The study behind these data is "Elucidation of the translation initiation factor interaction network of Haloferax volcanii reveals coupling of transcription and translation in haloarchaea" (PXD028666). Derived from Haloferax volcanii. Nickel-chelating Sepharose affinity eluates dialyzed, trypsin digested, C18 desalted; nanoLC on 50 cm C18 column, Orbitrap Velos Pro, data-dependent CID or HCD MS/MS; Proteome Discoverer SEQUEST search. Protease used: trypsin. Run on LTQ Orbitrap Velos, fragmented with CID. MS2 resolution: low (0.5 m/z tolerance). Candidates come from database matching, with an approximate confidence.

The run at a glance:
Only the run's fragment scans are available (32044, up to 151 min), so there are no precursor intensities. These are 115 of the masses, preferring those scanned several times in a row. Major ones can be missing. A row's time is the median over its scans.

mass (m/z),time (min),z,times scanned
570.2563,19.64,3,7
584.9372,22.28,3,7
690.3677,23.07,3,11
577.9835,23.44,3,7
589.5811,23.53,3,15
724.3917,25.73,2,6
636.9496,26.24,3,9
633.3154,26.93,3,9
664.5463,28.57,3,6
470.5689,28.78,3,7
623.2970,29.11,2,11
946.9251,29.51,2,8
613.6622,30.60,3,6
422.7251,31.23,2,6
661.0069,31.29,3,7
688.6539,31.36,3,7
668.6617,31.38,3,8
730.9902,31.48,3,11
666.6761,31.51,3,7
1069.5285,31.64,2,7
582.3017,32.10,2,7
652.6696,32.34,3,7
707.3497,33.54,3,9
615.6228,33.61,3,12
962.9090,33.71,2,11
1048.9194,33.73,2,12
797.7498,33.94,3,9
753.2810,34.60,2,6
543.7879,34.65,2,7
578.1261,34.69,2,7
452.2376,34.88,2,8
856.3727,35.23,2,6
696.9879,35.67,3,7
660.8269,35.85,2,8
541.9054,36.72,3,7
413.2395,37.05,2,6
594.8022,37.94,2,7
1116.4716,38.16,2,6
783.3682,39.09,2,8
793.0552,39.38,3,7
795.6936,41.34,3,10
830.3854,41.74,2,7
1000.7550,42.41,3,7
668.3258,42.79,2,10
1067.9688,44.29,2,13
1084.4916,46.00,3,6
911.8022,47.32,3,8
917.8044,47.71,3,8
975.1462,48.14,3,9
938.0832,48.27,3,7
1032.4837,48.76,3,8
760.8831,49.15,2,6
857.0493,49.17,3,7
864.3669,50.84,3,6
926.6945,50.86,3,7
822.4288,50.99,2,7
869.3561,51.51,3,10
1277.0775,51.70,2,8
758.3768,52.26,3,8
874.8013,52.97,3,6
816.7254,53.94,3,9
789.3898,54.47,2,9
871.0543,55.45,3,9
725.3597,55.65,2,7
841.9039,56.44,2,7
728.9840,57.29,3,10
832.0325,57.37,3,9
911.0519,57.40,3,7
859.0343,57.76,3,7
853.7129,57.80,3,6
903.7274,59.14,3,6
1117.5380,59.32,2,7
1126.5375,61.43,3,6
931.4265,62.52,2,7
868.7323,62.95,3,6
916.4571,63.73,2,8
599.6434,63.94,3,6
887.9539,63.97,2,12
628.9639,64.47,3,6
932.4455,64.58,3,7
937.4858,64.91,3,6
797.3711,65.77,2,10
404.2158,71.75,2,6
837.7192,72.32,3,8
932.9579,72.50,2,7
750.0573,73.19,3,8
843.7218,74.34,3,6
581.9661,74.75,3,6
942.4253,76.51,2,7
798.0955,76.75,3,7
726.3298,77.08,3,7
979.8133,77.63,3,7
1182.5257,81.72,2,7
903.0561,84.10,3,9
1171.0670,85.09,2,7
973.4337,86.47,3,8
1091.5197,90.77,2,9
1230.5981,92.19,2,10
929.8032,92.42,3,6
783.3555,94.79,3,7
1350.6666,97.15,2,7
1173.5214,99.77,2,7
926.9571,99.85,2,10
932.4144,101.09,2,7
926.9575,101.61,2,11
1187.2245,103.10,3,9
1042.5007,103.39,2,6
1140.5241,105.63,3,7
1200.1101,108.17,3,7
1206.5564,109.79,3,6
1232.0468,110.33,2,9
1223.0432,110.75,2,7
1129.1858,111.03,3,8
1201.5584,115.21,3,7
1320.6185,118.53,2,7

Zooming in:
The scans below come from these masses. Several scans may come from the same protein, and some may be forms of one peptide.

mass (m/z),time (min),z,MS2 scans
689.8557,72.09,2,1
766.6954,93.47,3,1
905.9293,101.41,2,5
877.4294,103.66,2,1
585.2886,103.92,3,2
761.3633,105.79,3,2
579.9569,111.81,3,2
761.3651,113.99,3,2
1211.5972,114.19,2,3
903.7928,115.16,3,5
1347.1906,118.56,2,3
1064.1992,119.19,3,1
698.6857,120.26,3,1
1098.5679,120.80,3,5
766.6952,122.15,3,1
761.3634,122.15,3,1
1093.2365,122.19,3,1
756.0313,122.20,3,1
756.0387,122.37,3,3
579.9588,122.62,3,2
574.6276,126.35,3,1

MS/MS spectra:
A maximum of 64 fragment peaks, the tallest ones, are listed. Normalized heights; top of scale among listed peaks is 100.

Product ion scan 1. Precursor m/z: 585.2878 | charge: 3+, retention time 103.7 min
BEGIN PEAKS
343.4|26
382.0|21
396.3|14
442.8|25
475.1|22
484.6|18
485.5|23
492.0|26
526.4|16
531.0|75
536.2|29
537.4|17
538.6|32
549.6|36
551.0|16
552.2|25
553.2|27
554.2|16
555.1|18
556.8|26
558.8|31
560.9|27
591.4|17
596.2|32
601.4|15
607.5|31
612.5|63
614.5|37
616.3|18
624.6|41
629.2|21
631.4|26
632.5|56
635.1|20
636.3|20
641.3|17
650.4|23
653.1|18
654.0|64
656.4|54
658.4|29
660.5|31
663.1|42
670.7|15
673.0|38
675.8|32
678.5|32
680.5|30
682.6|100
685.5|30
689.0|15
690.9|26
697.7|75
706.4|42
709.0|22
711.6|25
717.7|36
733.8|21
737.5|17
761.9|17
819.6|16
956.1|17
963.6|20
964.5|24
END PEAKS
Marked peaks:
  343.4 y3
  396.3 y7^2
  612.5 b10^2
  654.0 b11-H2O^2
  663.1 b11^2
  678.5 y6
  685.5 b6
  697.7 b12-H2O^2
  706.4 b12^2
  963.6 b8
First choice: M[Oxidation]LDLPVYDLM[Oxidation]TSPAR
Confidence: high
Source protein: CBS domain-containing protein (FQA18_03875, A0A558GDP7)

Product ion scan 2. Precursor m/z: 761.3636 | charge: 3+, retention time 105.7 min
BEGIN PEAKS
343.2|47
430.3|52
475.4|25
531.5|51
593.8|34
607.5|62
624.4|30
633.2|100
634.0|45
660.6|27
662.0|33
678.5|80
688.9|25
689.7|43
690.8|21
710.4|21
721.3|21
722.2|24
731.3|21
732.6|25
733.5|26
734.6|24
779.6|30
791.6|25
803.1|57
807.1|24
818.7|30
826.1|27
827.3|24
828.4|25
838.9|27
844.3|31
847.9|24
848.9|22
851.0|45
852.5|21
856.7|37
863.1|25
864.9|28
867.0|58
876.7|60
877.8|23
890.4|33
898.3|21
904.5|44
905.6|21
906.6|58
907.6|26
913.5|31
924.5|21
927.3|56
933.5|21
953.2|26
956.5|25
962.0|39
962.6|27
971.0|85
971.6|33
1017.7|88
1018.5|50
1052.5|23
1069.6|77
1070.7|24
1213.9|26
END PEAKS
Compared with scan 1, the neutral mass is about 528.23 Da heavier. Recurring here: scan 1's y3 and y6. Moved by the same mass, divided by the ion's charge: scan 1's b6 to 1213.9 (b11 here), b10^2 to 876.7 (b15^2 here), b11^2 to 927.3 (b16^2 here).
Marked peaks:
  343.2 y3
  430.3 y4
  531.5 y5
  607.5 b11^2
  678.5 y6
  688.9 b12^2
  791.6 y7
  803.1 b14^2
  876.7 b15^2
  904.5 b8
  905.6 b8 13C
  906.6 y8
  907.6 y8 13C
  927.3 b16^2
  1017.7 b9
  1018.5 b9 13C
  1069.6 y9
  1070.7 y9 13C
  1213.9 b11
First choice: GDTDRMLDLPVYDLM[Oxidation]TSPAR
Confidence: very high
Source protein: CBS domain-containing protein (FQA18_03875, A0A558GDP7)

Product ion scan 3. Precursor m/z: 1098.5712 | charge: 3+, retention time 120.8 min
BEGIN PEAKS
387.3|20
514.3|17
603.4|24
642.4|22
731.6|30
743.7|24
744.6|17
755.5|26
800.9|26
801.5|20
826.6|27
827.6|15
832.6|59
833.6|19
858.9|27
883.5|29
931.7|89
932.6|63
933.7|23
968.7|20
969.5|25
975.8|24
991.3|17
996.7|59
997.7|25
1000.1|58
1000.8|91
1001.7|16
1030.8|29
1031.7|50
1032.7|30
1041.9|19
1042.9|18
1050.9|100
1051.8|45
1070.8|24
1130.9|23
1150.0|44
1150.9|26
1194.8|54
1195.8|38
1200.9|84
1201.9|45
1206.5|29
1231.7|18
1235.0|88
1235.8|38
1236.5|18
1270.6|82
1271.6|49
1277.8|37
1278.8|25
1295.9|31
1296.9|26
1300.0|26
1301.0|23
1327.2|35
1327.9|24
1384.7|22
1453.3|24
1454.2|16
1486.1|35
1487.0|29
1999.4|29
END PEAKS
Marked peaks:
  387.3 y3
  603.4 y5
  642.4 b5
  731.6 y6
  743.7 y14^2
  755.5 b6
  826.6 b7
  827.6 b7 13C
  832.6 y7
  833.6 y7 13C
  858.9 y16^2
  883.5 b8
  931.7 y8
  932.6 y8 13C
  968.7 a9
  991.3 y19-H2O^2
  996.7 b9
  997.7 b9 13C
  1000.1 y19^2
  1030.8 y9
  1041.9 y20-H2O^2
  1050.9 y20^2
  1070.8 y10-NH3
  1150.0 y22^2
  1194.8 b11
  1195.8 b11 13C
  1200.9 y11
  1201.9 y11 13C
  1206.5 y23^2
  1231.7 b24^2
  1235.0 y24^2
  1270.6 y25^2
  1277.8 b12-H2O
  1278.8 b12-H2O 13C
  1295.9 b12
  1296.9 b12 13C
  1300.0 y12
  1301.0 y12 13C
  1486.1 y14
  1487.0 y14 13C
First choice: M[Oxidation]LEHDIAGLVVTPADDDGEVLGVVTKTDVLR
Confidence: very high
Source protein: CBS domain-containing protein (FQA18_03875, A0A558GDP7)

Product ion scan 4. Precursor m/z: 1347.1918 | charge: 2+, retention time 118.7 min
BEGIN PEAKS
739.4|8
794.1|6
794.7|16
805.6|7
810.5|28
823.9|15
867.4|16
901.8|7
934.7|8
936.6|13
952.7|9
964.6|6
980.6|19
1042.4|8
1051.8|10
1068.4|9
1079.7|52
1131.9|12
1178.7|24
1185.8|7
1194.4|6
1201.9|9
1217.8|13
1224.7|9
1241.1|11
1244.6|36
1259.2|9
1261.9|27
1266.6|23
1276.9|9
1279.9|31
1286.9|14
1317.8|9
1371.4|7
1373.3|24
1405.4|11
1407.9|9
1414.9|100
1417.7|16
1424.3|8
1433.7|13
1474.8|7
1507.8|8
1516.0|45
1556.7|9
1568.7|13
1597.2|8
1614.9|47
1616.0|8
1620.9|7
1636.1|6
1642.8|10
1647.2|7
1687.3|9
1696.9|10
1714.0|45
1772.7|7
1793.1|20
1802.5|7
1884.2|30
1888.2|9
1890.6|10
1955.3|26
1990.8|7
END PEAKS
Marked peaks:
  739.4 b6
  810.5 b7
  867.4 b8
  901.8 y9
  952.7 a9
  980.6 b9
  1051.8 a10
  1079.7 b10
  1131.9 y11
  1178.7 b11
  1261.9 b12-H2O
  1279.9 b12
  1317.8 y13
  1414.9 y14
  1516.0 y15
  1614.9 y16
  1616.0 y16 13C
  1696.9 y17-NH3
  1714.0 y17
  1793.1 b17
  1884.2 y19
  1955.3 y20
First choice: MLEHDIAGLVVTPADDDGEVLGVVTK
Confidence: high
Source protein: CBS domain-containing protein (FQA18_03875, A0A558GDP7)

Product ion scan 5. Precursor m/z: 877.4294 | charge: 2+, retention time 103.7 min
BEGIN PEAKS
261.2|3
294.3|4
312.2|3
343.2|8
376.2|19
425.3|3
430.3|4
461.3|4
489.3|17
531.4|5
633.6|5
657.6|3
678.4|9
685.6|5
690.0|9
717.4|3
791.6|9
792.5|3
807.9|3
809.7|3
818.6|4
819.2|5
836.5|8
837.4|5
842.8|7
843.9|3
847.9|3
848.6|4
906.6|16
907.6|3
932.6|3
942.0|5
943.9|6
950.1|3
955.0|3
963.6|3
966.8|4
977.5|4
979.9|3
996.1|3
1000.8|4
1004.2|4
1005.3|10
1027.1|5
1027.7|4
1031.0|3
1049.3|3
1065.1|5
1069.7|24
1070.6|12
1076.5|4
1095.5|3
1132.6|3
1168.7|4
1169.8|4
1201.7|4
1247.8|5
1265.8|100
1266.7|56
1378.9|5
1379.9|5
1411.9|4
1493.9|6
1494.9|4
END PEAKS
The same neutral mass as scan 1, in a different charge state and at about the same time. The peaks in common include that scan's b6, b8, y3 and y6.
Marked peaks:
  261.2 b2
  343.2 y3
  376.2 b3
  430.3 y4
  461.3 a4
  489.3 b4
  531.4 y5
  633.6 y11^2
  657.6 a6
  678.4 y6
  685.6 b6
  690.0 y12^2
  791.6 y7
  792.5 y7 13C
  848.6 b7
  906.6 y8
  907.6 y8 13C
  963.6 b8
  1069.7 y9
  1070.6 y9 13C
  1168.7 y10
  1247.8 y11-H2O
  1265.8 y11
  1266.7 y11 13C
  1378.9 y12
  1379.9 y12 13C
  1411.9 b12
  1493.9 y13
  1494.9 y13 13C
First choice: M[Oxidation]LDLPVYDLM[Oxidation]TSPAR
Confidence: very high
Source protein: CBS domain-containing protein (FQA18_03875, A0A558GDP7)

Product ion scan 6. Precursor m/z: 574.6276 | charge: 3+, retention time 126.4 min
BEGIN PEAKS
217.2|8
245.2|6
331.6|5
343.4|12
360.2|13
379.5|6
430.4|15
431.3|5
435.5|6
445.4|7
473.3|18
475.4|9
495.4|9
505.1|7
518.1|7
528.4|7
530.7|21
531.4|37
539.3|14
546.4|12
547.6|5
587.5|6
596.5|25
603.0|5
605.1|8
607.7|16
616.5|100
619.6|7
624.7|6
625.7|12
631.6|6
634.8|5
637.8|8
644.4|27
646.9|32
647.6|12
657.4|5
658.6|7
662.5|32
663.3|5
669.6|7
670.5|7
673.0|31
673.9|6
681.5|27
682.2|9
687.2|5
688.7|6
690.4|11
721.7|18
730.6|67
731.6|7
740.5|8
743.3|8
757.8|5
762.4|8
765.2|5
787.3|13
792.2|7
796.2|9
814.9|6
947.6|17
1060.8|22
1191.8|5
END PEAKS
Relative to scan 1, the neutral mass is about 31.98 Da lighter. The peaks in common include scan 1's y3. Shifted by that mass, divided by the ion's charge: that scan's b10^2 to 596.5, b11^2 to 646.9, b12^2 to 690.4.
Marked peaks:
  217.2 a2
  245.2 b2
  343.4 y3
  360.2 b3
  430.4 y4
  431.3 y4 13C
  473.3 b4
  531.4 y5
  587.5 b10-H2O^2
  596.5 b10^2
  616.5 y11-H2O^2
  625.7 y11^2
  644.4 y6-H2O
  646.9 b11^2
  662.5 y6
  663.3 y6 13C
  673.0 y12-H2O^2
  681.5 b12-H2O^2
  682.2 y12^2
  690.4 b12^2
  796.2 y14^2
  947.6 b8
  1060.8 b9
  1191.8 b10
First choice: MLDLPVYDLMTSPAR
Confidence: very high
Source protein: CBS domain-containing protein (FQA18_03875, A0A558GDP7)

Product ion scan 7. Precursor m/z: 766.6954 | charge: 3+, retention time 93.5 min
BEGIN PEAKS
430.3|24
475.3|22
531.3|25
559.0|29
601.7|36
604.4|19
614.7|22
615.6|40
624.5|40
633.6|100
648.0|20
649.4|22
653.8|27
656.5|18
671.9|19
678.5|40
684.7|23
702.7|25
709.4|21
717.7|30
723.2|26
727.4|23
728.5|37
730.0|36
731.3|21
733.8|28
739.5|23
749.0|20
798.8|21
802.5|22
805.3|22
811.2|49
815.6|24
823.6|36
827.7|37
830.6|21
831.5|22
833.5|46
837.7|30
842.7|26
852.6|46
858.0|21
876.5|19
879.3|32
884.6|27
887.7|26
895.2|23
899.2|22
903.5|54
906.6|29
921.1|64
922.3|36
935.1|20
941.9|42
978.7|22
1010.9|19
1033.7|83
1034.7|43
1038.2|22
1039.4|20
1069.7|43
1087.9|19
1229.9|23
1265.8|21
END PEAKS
Against scan 2, this peptide measures about 16.00 Da heavier. The peaks in common include scan 2's y4, y5, y6, y8 and y9. Moved by the same mass, divided by the ion's charge: that scan's b9 to 1033.7, b11 to 1229.9, b11^2 to 615.6, b14^2 to 811.2, b15^2 to 884.6.
Marked peaks:
  430.3 y4
  531.3 y5
  615.6 b11^2
  633.6 y11^2
  678.5 y6
  805.3 b7
  811.2 b14^2
  884.6 b15^2
  906.6 y8
  935.1 b16^2
  978.7 b17^2
  1033.7 b9
  1034.7 b9 13C
  1069.7 y9
  1229.9 b11
  1265.8 y11
First choice: GDTDRM[Oxidation]LDLPVYDLM[Oxidation]TSPAR
Confidence: high
Source protein: CBS domain-containing protein (FQA18_03875, A0A558GDP7)

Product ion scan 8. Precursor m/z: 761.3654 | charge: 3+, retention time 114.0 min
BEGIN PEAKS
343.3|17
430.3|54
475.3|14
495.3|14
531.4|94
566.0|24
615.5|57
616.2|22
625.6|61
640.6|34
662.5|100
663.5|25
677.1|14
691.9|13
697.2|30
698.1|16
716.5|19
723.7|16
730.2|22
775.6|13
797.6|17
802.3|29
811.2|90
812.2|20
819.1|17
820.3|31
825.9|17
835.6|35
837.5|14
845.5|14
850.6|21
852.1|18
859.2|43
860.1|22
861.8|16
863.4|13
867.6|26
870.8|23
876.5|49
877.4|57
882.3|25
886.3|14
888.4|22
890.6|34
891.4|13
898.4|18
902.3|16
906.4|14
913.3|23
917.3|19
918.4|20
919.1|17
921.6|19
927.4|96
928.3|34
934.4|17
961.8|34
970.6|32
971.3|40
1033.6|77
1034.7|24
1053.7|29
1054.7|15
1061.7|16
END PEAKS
The same precursor as scan 2, but 8 min later. A modification may sit on another residue here, which would move the fragments between the two sites. Recurring here: that scan's b15^2, b16^2, y3, y4 and y5.
Marked peaks:
  343.3 y3
  430.3 y4
  531.4 y5
  566.0 b10^2
  615.5 b11^2
  625.6 y11^2
  662.5 y6
  663.5 y6 13C
  697.2 b12^2
  775.6 y7
  811.2 b14^2
  867.6 b15-H2O^2
  876.5 b15^2
  890.6 y8
  891.4 y8 13C
  927.4 b16^2
  970.6 b17^2
  1033.6 b9
  1034.7 b9 13C
  1053.7 y9
First choice: GDTDRM[Oxidation]LDLPVYDLMTSPAR
Confidence: very high
Source protein: CBS domain-containing protein (FQA18_03875, A0A558GDP7)

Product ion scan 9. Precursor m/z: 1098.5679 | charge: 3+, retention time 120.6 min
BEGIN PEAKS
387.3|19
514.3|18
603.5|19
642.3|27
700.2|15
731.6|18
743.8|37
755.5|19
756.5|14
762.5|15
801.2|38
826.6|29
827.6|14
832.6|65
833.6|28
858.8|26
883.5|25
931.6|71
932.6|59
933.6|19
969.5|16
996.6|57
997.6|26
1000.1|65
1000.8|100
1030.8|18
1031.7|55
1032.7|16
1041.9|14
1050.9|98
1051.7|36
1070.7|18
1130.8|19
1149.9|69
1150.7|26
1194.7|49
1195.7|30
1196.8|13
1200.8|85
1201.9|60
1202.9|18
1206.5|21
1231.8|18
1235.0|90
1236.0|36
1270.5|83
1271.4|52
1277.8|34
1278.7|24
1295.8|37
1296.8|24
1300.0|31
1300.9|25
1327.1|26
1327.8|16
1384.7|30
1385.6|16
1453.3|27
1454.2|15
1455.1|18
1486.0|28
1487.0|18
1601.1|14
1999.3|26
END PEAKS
Same precursor as scan 3 and at about the same time. Shared peaks include that scan's y14^2, y16^2, y19^2, y20^2, y22^2, y23^2, y24^2 and y25^2.
Marked peaks:
  387.3 y3
  603.5 y5
  642.3 b5
  731.6 y6
  743.8 y14^2
  755.5 b6
  801.2 y15^2
  826.6 b7
  827.6 b7 13C
  832.6 y7
  833.6 y7 13C
  858.8 y16^2
  883.5 b8
  931.6 y8
  996.6 b9
  997.6 b9 13C
  1000.1 y19^2
  1030.8 y9
  1050.9 y20^2
  1070.7 y10-NH3
  1149.9 y22^2
  1194.7 b11
  1195.7 b11 13C
  1200.8 y11
  1201.9 y11 13C
  1206.5 y23^2
  1231.8 b24^2
  1235.0 y24^2
  1270.5 y25^2
  1277.8 b12-H2O
  1278.7 b12-H2O 13C
  1295.8 b12
  1296.8 b12 13C
  1300.0 y12
  1300.9 y12 13C
  1327.1 y26^2
  1384.7 y27^2
  1486.0 y14
  1487.0 y14 13C
First choice: M[Oxidation]LEHDIAGLVVTPADDDGEVLGVVTKTDVLR
Confidence: very high
Source protein: CBS domain-containing protein (FQA18_03875, A0A558GDP7)

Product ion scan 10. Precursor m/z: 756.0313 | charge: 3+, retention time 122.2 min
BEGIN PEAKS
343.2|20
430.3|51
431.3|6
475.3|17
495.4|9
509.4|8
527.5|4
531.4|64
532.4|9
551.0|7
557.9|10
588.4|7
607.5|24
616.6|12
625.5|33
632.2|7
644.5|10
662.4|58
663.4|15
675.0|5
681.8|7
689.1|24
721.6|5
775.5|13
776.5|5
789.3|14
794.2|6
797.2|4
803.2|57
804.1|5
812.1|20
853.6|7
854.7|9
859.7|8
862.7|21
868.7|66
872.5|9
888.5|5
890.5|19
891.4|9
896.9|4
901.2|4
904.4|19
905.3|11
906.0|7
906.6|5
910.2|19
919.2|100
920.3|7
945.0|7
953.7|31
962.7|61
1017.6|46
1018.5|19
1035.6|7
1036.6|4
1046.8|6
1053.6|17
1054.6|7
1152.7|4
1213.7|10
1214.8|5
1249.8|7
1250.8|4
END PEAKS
Compared with scan 2, the neutral mass is about 16.00 Da lighter. Recurring here: scan 2's b9, b11, b11^2, b12^2, b14^2, y3, y4 and y5. Shifted by that mass, divided by the ion's charge: scan 2's b15^2 to 868.7, b16^2 to 919.2, y6 to 662.4, y7 to 775.5, y8 to 890.5.
Marked peaks:
  343.2 y3
  430.3 y4
  431.3 y4 13C
  509.4 b9^2
  531.4 y5
  532.4 y5 13C
  557.9 b10^2
  607.5 b11^2
  616.6 y11-H2O^2
  625.5 y11^2
  644.5 y6-H2O
  662.4 y6
  663.4 y6 13C
  689.1 b12^2
  775.5 y7
  776.5 y7 13C
  789.3 b7
  803.2 b14^2
  868.7 b15^2
  872.5 y8-H2O
  890.5 y8
  891.4 y8 13C
  904.4 b8
  905.3 b8 13C
  919.2 b16^2
  953.7 b17-H2O^2
  962.7 b17^2
  1017.6 b9
  1018.5 b9 13C
  1035.6 y9-H2O
  1046.8 b19^2
  1053.6 y9
  1054.6 y9 13C
  1152.7 y10
  1213.7 b11
  1214.8 b11 13C
  1249.8 y11
  1250.8 y11 13C
First choice: GDTDRMLDLPVYDLMTSPAR
Confidence: very high
Source protein: CBS domain-containing protein (FQA18_03875, A0A558GDP7)

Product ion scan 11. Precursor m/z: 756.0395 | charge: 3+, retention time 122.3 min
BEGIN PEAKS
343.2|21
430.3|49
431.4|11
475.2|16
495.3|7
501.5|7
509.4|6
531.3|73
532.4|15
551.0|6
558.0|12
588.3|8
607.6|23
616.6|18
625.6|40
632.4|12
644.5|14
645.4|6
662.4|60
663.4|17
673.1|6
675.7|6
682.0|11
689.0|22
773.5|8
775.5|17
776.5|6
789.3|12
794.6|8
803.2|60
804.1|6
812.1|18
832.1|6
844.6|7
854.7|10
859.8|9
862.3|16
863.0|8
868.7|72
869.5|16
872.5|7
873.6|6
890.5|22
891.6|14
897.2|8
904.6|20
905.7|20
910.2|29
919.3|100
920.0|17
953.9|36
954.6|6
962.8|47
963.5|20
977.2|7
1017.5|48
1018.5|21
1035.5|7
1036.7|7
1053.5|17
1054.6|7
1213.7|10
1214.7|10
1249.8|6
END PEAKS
The same precursor as scan 10 and at about the same time. Shared peaks include scan 10's y4, y5, y6, y7, y8, y9, y11 and y11^2.
Marked peaks:
  343.2 y3
  430.3 y4
  431.4 y4 13C
  509.4 b9^2
  531.3 y5
  532.4 y5 13C
  558.0 b10^2
  607.6 b11^2
  616.6 y11-H2O^2
  625.6 y11^2
  662.4 y6
  663.4 y6 13C
  682.0 y12^2
  689.0 b12^2
  775.5 y7
  776.5 y7 13C
  789.3 b7
  803.2 b14^2
  868.7 b15^2
  872.5 y8-H2O
  890.5 y8
  891.6 y8 13C
  919.3 b16^2
  962.8 b17^2
  1017.5 b9
  1018.5 b9 13C
  1035.5 y9-H2O
  1053.5 y9
  1054.6 y9 13C
  1213.7 b11
  1249.8 y11
First choice: GDTDRMLDLPVYDLMTSPAR
Confidence: high
Source protein: CBS domain-containing protein (FQA18_03875, A0A558GDP7)

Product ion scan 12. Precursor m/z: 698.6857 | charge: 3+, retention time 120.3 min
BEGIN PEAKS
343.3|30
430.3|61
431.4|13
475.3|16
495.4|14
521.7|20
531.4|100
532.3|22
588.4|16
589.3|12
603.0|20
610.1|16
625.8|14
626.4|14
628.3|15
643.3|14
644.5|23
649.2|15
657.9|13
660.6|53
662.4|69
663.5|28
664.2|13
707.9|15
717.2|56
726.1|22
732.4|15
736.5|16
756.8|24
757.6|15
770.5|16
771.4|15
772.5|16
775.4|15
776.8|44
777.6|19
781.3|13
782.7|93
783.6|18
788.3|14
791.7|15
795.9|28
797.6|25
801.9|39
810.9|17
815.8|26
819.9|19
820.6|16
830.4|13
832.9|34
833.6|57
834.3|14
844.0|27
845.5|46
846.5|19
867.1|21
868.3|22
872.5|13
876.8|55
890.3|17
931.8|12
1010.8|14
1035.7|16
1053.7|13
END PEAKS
Against scan 10, the neutral mass is about 172.04 Da lighter. The peaks in common include scan 10's y3, y4, y5, y6 and y7. Moved by the same mass, divided by the ion's charge: scan 10's b8 to 732.4 (b6 here), b9 to 845.5 (b7 here), b12^2 to 603.0 (b10^2 here), b14^2 to 717.2 (b12^2 here), b15^2 to 782.7 (b13^2 here).
Marked peaks:
  343.3 y3
  430.3 y4
  431.4 y4 13C
  531.4 y5
  532.3 y5 13C
  603.0 b10^2
  660.6 b11^2
  662.4 y6
  663.5 y6 13C
  717.2 b12^2
  732.4 b6
  775.4 y7
  782.7 b13^2
  832.9 b14^2
  845.5 b7
  846.5 b7 13C
  872.5 y8-H2O
  876.8 b15^2
First choice: TDRMLDLPVYDLMTSPAR
Confidence: very high
Source protein: CBS domain-containing protein (FQA18_03875, A0A558GDP7)

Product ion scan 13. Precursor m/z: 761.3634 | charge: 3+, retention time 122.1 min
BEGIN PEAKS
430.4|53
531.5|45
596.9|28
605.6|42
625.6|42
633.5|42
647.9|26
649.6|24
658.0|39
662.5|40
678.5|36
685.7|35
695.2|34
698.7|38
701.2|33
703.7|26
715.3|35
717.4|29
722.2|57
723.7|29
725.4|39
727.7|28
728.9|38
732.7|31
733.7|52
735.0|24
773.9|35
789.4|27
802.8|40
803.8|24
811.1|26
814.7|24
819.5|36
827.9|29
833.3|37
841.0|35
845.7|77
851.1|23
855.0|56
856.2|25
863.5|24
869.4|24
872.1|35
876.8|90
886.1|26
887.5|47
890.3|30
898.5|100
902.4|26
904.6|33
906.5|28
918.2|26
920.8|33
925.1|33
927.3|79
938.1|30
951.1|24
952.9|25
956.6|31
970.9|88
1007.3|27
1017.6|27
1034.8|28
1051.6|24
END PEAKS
Same precursor as scan 2, but 16 min later. Recurring here: scan 2's b8, b9, b15^2, b16^2, y4, y5, y6 and y8.
Marked peaks:
  430.4 y4
  531.5 y5
  633.5 y11^2
  678.5 y6
  789.4 b7
  876.8 b15^2
  904.6 b8
  906.5 y8
  918.2 b16-H2O^2
  927.3 b16^2
  970.9 b17^2
  1017.6 b9
  1051.6 y9-H2O
First choice: GDTDRMLDLPVYDLM[Oxidation]TSPAR
Confidence: very high
Source protein: CBS domain-containing protein (FQA18_03875, A0A558GDP7)

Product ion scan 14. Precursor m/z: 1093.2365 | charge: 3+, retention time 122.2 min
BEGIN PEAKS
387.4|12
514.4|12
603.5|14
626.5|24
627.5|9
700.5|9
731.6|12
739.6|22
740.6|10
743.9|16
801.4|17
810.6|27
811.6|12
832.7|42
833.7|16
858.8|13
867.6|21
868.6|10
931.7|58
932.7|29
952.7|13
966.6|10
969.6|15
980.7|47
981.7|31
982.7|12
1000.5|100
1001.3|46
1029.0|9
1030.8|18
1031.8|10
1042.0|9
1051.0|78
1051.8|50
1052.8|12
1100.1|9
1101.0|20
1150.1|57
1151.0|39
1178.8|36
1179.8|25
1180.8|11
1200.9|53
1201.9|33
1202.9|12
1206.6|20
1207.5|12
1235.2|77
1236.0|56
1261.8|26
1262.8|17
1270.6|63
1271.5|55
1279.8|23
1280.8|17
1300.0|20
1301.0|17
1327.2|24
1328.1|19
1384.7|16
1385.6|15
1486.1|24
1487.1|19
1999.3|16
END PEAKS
Compared with scan 9, the neutral mass is about 15.99 Da lighter. Recurring here: scan 9's y19^2, y20^2, y22^2, y23^2, y24^2, y25^2, y26^2 and y27^2. Moved by the same mass: that scan's b5 to 626.5, b6 to 739.6, b7 to 810.6, b8 to 867.6, b9 to 980.7.
Marked peaks:
  387.4 y3
  603.5 y5
  626.5 b5
  627.5 b5 13C
  731.6 y6
  739.6 b6
  740.6 b6 13C
  743.9 y14^2
  801.4 y15^2
  810.6 b7
  811.6 b7 13C
  832.7 y7
  833.7 y7 13C
  858.8 y16^2
  867.6 b8
  868.6 b8 13C
  931.7 y8
  932.7 y8 13C
  952.7 a9
  980.7 b9
  981.7 b9 13C
  1000.5 y19^2
  1030.8 y9
  1031.8 y9 13C
  1051.0 y20^2
  1100.1 y21^2
  1150.1 y22^2
  1178.8 b11
  1179.8 b11 13C
  1200.9 y11
  1201.9 y11 13C
  1206.6 y23^2
  1235.2 y24^2
  1270.6 y25^2
  1279.8 b12
  1280.8 b12 13C
  1300.0 y12
  1301.0 y12 13C
  1327.2 y26^2
  1384.7 y27^2
  1486.1 y14
  1487.1 y14 13C
  1999.3 y19
First choice: MLEHDIAGLVVTPADDDGEVLGVVTKTDVLR
Confidence: very high
Source protein: CBS domain-containing protein (FQA18_03875, A0A558GDP7)

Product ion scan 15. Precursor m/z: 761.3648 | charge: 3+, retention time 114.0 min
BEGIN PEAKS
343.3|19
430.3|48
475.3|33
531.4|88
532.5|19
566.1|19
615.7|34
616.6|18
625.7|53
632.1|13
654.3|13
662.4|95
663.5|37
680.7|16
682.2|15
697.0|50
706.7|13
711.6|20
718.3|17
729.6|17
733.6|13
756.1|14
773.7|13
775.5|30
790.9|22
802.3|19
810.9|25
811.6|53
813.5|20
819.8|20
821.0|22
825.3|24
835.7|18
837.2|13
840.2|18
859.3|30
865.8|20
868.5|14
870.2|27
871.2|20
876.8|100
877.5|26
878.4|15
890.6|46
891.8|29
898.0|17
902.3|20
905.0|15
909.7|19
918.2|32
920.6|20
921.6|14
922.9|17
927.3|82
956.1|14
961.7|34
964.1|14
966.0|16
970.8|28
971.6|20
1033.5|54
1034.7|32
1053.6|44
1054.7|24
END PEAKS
The same precursor as scan 8 and at about the same time. The peaks in common include that scan's y3, y4, y5, y6, y7, y8, y9 and y11^2.
Marked peaks:
  343.3 y3
  430.3 y4
  531.4 y5
  532.5 y5 13C
  566.1 b10^2
  615.7 b11^2
  625.7 y11^2
  662.4 y6
  663.5 y6 13C
  682.2 y12^2
  697.0 b12^2
  775.5 y7
  810.9 b14^2
  876.8 b15^2
  890.6 y8
  891.8 y8 13C
  927.3 b16^2
  961.7 b17-H2O^2
  970.8 b17^2
  1033.5 b9
  1034.7 b9 13C
  1053.6 y9
First choice: GDTDRM[Oxidation]LDLPVYDLMTSPAR
Confidence: very high
Source protein: CBS domain-containing protein (FQA18_03875, A0A558GDP7)

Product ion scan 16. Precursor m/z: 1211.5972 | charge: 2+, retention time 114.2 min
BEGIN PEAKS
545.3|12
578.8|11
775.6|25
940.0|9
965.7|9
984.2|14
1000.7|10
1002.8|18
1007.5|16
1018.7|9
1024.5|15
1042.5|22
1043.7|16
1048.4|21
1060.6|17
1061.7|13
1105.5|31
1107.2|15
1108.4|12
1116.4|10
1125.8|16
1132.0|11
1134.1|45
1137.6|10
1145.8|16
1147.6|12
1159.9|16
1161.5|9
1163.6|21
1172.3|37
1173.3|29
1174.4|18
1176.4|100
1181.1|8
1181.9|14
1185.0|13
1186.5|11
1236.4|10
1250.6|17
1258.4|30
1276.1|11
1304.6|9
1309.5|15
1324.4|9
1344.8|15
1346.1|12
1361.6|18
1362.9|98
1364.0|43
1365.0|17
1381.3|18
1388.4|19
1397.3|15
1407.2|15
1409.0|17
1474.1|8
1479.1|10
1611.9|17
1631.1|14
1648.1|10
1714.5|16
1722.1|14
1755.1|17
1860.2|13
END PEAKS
Marked peaks:
  545.3 b5
  775.6 y7
  1042.5 b9-H2O
  1060.6 b9
  1061.7 b9 13C
  1105.5 y19^2
  1344.8 y12-H2O
  1362.9 y12
  1364.0 y12 13C
  1722.1 y15
First choice: RGDTDRMLDLPVYDLMTSPAR
Confidence: high
Source protein: CBS domain-containing protein (FQA18_03875, A0A558GDP7)

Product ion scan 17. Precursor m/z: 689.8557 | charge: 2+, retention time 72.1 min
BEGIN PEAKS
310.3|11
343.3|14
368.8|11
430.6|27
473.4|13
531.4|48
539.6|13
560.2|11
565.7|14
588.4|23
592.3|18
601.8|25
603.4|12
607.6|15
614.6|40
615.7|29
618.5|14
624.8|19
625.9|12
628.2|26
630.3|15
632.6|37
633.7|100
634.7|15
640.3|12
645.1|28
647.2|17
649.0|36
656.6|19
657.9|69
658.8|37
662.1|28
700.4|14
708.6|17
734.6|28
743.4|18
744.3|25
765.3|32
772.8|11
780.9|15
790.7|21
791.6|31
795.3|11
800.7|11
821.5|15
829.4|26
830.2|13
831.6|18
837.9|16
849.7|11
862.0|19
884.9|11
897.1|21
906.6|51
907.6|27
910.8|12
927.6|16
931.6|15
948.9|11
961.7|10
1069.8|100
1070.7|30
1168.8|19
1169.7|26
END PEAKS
Compared with scan 1, the neutral mass is about 375.14 Da lighter. Recurring here: scan 1's y3. Shifted by that mass: scan 1's b6 to 310.3 (b3 here), b8 to 588.4 (b5 here).
Marked peaks:
  310.3 b3
  343.3 y3
  430.6 y4
  473.4 b4
  531.4 y5
  588.4 b5
  633.7 y11^2
  791.6 y7
  906.6 y8
  907.6 y8 13C
  931.6 b8-H2O
  1069.8 y9
  1070.7 y9 13C
  1168.8 y10
First choice: LPVYDLM[Oxidation]TSPAR
Confidence: very high
Source protein: CBS domain-containing protein (FQA18_03875, A0A558GDP7)

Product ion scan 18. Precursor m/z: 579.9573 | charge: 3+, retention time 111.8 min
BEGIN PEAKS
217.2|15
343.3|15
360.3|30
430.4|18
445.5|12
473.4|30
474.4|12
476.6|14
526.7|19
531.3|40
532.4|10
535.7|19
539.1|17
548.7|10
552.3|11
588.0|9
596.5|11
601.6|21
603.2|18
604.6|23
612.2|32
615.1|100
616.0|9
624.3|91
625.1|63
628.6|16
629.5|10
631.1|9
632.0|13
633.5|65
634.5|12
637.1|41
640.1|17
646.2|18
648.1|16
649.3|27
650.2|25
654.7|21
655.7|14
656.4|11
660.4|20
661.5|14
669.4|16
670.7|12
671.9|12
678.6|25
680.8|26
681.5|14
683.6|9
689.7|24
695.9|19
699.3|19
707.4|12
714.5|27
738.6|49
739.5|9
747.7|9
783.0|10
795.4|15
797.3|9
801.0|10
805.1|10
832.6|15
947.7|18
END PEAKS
Against scan 1, this peptide measures about 15.99 Da lighter. The peaks in common include that scan's y3 and y6. Shifted by that mass, divided by the ion's charge: that scan's b6 to 669.4, b8 to 947.7, b10^2 to 604.6.
Marked peaks:
  217.2 a2
  343.3 y3
  360.3 b3
  430.4 y4
  473.4 b4
  531.3 y5
  532.4 y5 13C
  552.3 b5-H2O
  604.6 b10^2
  633.5 y11^2
  660.4 y6-H2O
  669.4 b6
  678.6 y6
  747.7 y13^2
  832.6 b7
  947.7 b8
First choice: MLDLPVYDLM[Oxidation]TSPAR
Confidence: very high
Source protein: CBS domain-containing protein (FQA18_03875, A0A558GDP7)

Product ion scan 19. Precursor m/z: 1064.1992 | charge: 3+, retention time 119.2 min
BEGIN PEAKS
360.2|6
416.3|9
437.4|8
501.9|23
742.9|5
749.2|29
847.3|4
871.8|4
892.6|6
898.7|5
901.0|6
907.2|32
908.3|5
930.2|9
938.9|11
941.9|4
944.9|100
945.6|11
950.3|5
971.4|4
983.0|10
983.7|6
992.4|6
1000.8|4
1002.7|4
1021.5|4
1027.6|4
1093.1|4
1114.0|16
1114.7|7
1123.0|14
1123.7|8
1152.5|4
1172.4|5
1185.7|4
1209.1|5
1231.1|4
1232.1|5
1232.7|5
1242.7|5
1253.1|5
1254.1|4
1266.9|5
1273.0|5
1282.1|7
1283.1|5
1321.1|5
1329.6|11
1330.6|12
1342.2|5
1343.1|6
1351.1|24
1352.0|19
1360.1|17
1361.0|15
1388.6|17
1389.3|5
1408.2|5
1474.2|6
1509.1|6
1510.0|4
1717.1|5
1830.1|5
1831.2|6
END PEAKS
Relative to scan 6, the neutral mass is about 1468.71 Da heavier. The peaks in common include scan 6's b3. Moved by the same mass, divided by the ion's charge: scan 6's b10^2 to 1330.6 (b24^2 here), y11^2 to 1360.1 (y25^2 here).
Marked peaks:
  360.2 b3
  416.3 y4
  437.4 y8^2
  501.9 y9^2
  749.2 y21^3
  944.9 y26^3
  950.3 y18^2
  983.0 y27^3
  1002.7 y9
  1114.0 y21-H2O^2 or y21-NH3^2
  1123.0 y21^2
  1330.6 b24^2
  1351.1 y25-H2O^2 or y25-NH3^2
  1360.1 y25^2
  1388.6 b25^2
  1509.1 b28^2
First choice: MLDLPVYDLMTSPARTATPDESVRDAVAR
Confidence: high
Source protein: CBS domain-containing protein (FQA18_03875, A0A558GDP7)

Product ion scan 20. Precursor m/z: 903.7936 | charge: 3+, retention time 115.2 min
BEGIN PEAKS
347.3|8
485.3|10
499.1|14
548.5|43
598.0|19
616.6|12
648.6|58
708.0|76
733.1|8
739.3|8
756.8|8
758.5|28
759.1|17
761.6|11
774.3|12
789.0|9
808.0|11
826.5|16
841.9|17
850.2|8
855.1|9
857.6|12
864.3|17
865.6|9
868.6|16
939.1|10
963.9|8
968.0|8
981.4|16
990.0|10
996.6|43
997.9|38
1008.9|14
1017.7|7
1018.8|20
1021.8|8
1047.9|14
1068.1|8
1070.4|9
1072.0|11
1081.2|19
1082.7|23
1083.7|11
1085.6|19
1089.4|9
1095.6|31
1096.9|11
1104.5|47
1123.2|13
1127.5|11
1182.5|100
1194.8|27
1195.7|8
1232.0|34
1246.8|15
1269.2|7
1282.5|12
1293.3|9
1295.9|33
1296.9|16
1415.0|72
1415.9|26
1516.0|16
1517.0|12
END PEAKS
Compared with scan 4, the neutral mass is about 15.99 Da heavier. Shared peaks include that scan's y14 and y15. Moved by the same mass: that scan's b7 to 826.5, b9 to 996.6, b10 to 1095.6, b11 to 1194.8, b12 to 1295.9.
Marked peaks:
  347.3 y3
  499.1 b9^2
  548.5 b10^2
  598.0 b11^2
  616.6 y6
  648.6 b12^2
  708.0 y14^2
  758.5 y15^2
  774.3 y23^3
  808.0 y16^2
  826.5 b7
  855.1 y25^3
  857.6 y17^2
  996.6 b9
  997.9 b19^2
  1047.9 b20^2
  1095.6 b10
  1182.5 b23^2
  1194.8 b11
  1195.7 b11 13C
  1232.0 b24^2
  1246.8 y12
  1282.5 b25^2
  1295.9 b12
  1296.9 b12 13C
  1415.0 y14
  1415.9 y14 13C
  1516.0 y15
  1517.0 y15 13C
First choice: M[Oxidation]LEHDIAGLVVTPADDDGEVLGVVTK
Confidence: high
Source protein: CBS domain-containing protein (FQA18_03875, A0A558GDP7)

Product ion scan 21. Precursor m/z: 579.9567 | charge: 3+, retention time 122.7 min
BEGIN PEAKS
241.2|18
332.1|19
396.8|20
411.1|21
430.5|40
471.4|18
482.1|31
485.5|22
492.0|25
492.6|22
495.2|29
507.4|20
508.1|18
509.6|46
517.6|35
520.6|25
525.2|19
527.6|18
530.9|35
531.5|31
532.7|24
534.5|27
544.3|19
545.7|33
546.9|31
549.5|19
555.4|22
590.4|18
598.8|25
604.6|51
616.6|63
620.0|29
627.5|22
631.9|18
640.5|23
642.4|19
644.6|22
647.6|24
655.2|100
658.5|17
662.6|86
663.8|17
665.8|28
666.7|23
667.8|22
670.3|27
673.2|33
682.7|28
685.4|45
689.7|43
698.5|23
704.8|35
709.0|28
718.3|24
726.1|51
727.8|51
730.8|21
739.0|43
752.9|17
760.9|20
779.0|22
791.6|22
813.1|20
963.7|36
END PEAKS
The same precursor as scan 18, but 11 min later. A modification may sit on another residue here, which would move the fragments between the two sites. Shared peaks include that scan's b10^2, y4 and y5.
Marked peaks:
  332.1 y6^2
  430.5 y4
  471.4 b4-H2O
  527.6 y9^2
  531.5 y5
  604.6 b10^2
  644.6 y6-H2O
  655.2 b11^2
  662.6 y6
  663.8 y6 13C
  689.7 b12-H2O^2
  698.5 b12^2
  963.7 b8
First choice: M[Oxidation]LDLPVYDLMTSPAR
Confidence: high
Source protein: CBS domain-containing protein (FQA18_03875, A0A558GDP7)

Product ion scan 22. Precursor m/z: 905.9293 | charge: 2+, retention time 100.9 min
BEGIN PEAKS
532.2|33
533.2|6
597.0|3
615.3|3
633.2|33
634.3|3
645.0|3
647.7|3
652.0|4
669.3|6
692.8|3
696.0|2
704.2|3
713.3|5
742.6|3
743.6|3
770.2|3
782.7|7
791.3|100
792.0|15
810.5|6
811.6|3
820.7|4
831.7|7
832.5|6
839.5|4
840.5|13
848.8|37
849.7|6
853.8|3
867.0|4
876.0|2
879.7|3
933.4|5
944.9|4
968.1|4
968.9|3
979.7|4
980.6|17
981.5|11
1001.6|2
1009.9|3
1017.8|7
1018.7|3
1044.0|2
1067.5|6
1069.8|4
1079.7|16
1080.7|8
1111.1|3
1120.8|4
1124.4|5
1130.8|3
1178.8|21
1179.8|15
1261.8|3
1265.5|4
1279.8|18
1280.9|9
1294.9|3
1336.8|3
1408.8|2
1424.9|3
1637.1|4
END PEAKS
Against scan 4, this peptide measures about 882.52 Da lighter. Recurring here: scan 4's b7, b9, b10, b11 and b12. Moved by the same mass: that scan's y14 to 532.2 (y5 here), y15 to 633.2 (y6 here), y19 to 1001.6 (y10 here).
Marked peaks:
  532.2 y5
  533.2 y5 13C
  615.3 y6-H2O
  633.2 y6
  634.3 y6 13C
  810.5 b7
  811.6 b7 13C
  840.5 y16^2
  980.6 b9
  981.5 b9 13C
  1001.6 y10
  1079.7 b10
  1080.7 b10 13C
  1178.8 b11
  1179.8 b11 13C
  1261.8 b12-H2O
  1279.8 b12
  1280.9 b12 13C
First choice: MLEHDIAGLVVTPADDD
Confidence: very high
Source protein: CBS domain-containing protein (FQA18_03875, A0A558GDP7)

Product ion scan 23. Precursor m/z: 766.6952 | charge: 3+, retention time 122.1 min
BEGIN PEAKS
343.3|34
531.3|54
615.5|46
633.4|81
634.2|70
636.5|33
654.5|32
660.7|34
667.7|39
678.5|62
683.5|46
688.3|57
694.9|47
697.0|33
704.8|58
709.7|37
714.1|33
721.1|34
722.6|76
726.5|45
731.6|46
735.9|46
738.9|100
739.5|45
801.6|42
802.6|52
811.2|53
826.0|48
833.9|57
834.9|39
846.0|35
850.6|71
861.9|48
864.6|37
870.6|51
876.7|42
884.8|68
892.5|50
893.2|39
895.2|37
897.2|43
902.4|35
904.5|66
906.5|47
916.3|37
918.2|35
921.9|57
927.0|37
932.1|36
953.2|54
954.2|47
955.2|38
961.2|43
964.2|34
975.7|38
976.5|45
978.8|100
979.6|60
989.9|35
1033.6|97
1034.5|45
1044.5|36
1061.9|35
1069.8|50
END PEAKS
The same precursor as scan 7, but 29 min later. Shared peaks include scan 7's b14^2, b15^2, b17^2, y5, y6, y8, y9 and y11^2.
Marked peaks:
  343.3 y3
  531.3 y5
  615.5 b11^2
  633.4 y11^2
  678.5 y6
  697.0 b12^2
  811.2 b14^2
  884.8 b15^2
  906.5 y8
  978.8 b17^2
  1033.6 b9
  1034.5 b9 13C
  1069.8 y9
First choice: GDTDRM[Oxidation]LDLPVYDLM[Oxidation]TSPAR
Confidence: high
Source protein: CBS domain-containing protein (FQA18_03875, A0A558GDP7)

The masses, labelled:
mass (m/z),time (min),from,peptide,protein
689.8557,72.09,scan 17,LPVYDLM[Oxidation]TSPAR,CBS domain-containing protein (A0A558GDP7)
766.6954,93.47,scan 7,GDTDRM[Oxidation]LDLPVYDLM[Oxidation]TSPAR,CBS domain-containing protein (A0A558GDP7)
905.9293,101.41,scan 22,MLEHDIAGLVVTPADDD,CBS domain-containing protein (A0A558GDP7)
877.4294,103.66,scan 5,M[Oxidation]LDLPVYDLM[Oxidation]TSPAR,CBS domain-containing protein (A0A558GDP7)
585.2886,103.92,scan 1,M[Oxidation]LDLPVYDLM[Oxidation]TSPAR,CBS domain-containing protein (A0A558GDP7)
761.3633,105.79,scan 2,GDTDRMLDLPVYDLM[Oxidation]TSPAR,CBS domain-containing protein (A0A558GDP7)
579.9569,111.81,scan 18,MLDLPVYDLM[Oxidation]TSPAR,CBS domain-containing protein (A0A558GDP7)
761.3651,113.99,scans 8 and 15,GDTDRM[Oxidation]LDLPVYDLMTSPAR,CBS domain-containing protein (A0A558GDP7)
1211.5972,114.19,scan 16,RGDTDRMLDLPVYDLMTSPAR,CBS domain-containing protein (A0A558GDP7)
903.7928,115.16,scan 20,M[Oxidation]LEHDIAGLVVTPADDDGEVLGVVTK,CBS domain-containing protein (A0A558GDP7)
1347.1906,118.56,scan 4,MLEHDIAGLVVTPADDDGEVLGVVTK,CBS domain-containing protein (A0A558GDP7)
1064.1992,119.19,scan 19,MLDLPVYDLMTSPARTATPDESVRDAVAR,CBS domain-containing protein (A0A558GDP7)
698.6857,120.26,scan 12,TDRMLDLPVYDLMTSPAR,CBS domain-containing protein (A0A558GDP7)
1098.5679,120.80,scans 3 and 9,M[Oxidation]LEHDIAGLVVTPADDDGEVLGVVTKTDVLR,CBS domain-containing protein (A0A558GDP7)
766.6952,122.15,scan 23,GDTDRM[Oxidation]LDLPVYDLM[Oxidation]TSPAR,CBS domain-containing protein (A0A558GDP7)
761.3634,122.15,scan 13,GDTDRMLDLPVYDLM[Oxidation]TSPAR,CBS domain-containing protein (A0A558GDP7)
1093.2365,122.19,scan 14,MLEHDIAGLVVTPADDDGEVLGVVTKTDVLR,CBS domain-containing protein (A0A558GDP7)
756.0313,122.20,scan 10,GDTDRMLDLPVYDLMTSPAR,CBS domain-containing protein (A0A558GDP7)
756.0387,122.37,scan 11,GDTDRMLDLPVYDLMTSPAR,CBS domain-containing protein (A0A558GDP7)
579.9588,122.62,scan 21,M[Oxidation]LDLPVYDLMTSPAR,CBS domain-containing protein (A0A558GDP7)
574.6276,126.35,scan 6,MLDLPVYDLMTSPAR,CBS domain-containing protein (A0A558GDP7)

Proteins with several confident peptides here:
- Scans 1, 2, 3, 4, 5, 6, 7, 8, 9, 10, 11, 12, 13, 14, 15, 16, 17, 18, 19, 20, 21, 22 and 23: 9 peptides of CBS domain-containing protein (FQA18_03875, A0A558GDP7). These scans cover residues 191-256 of its 380 residues.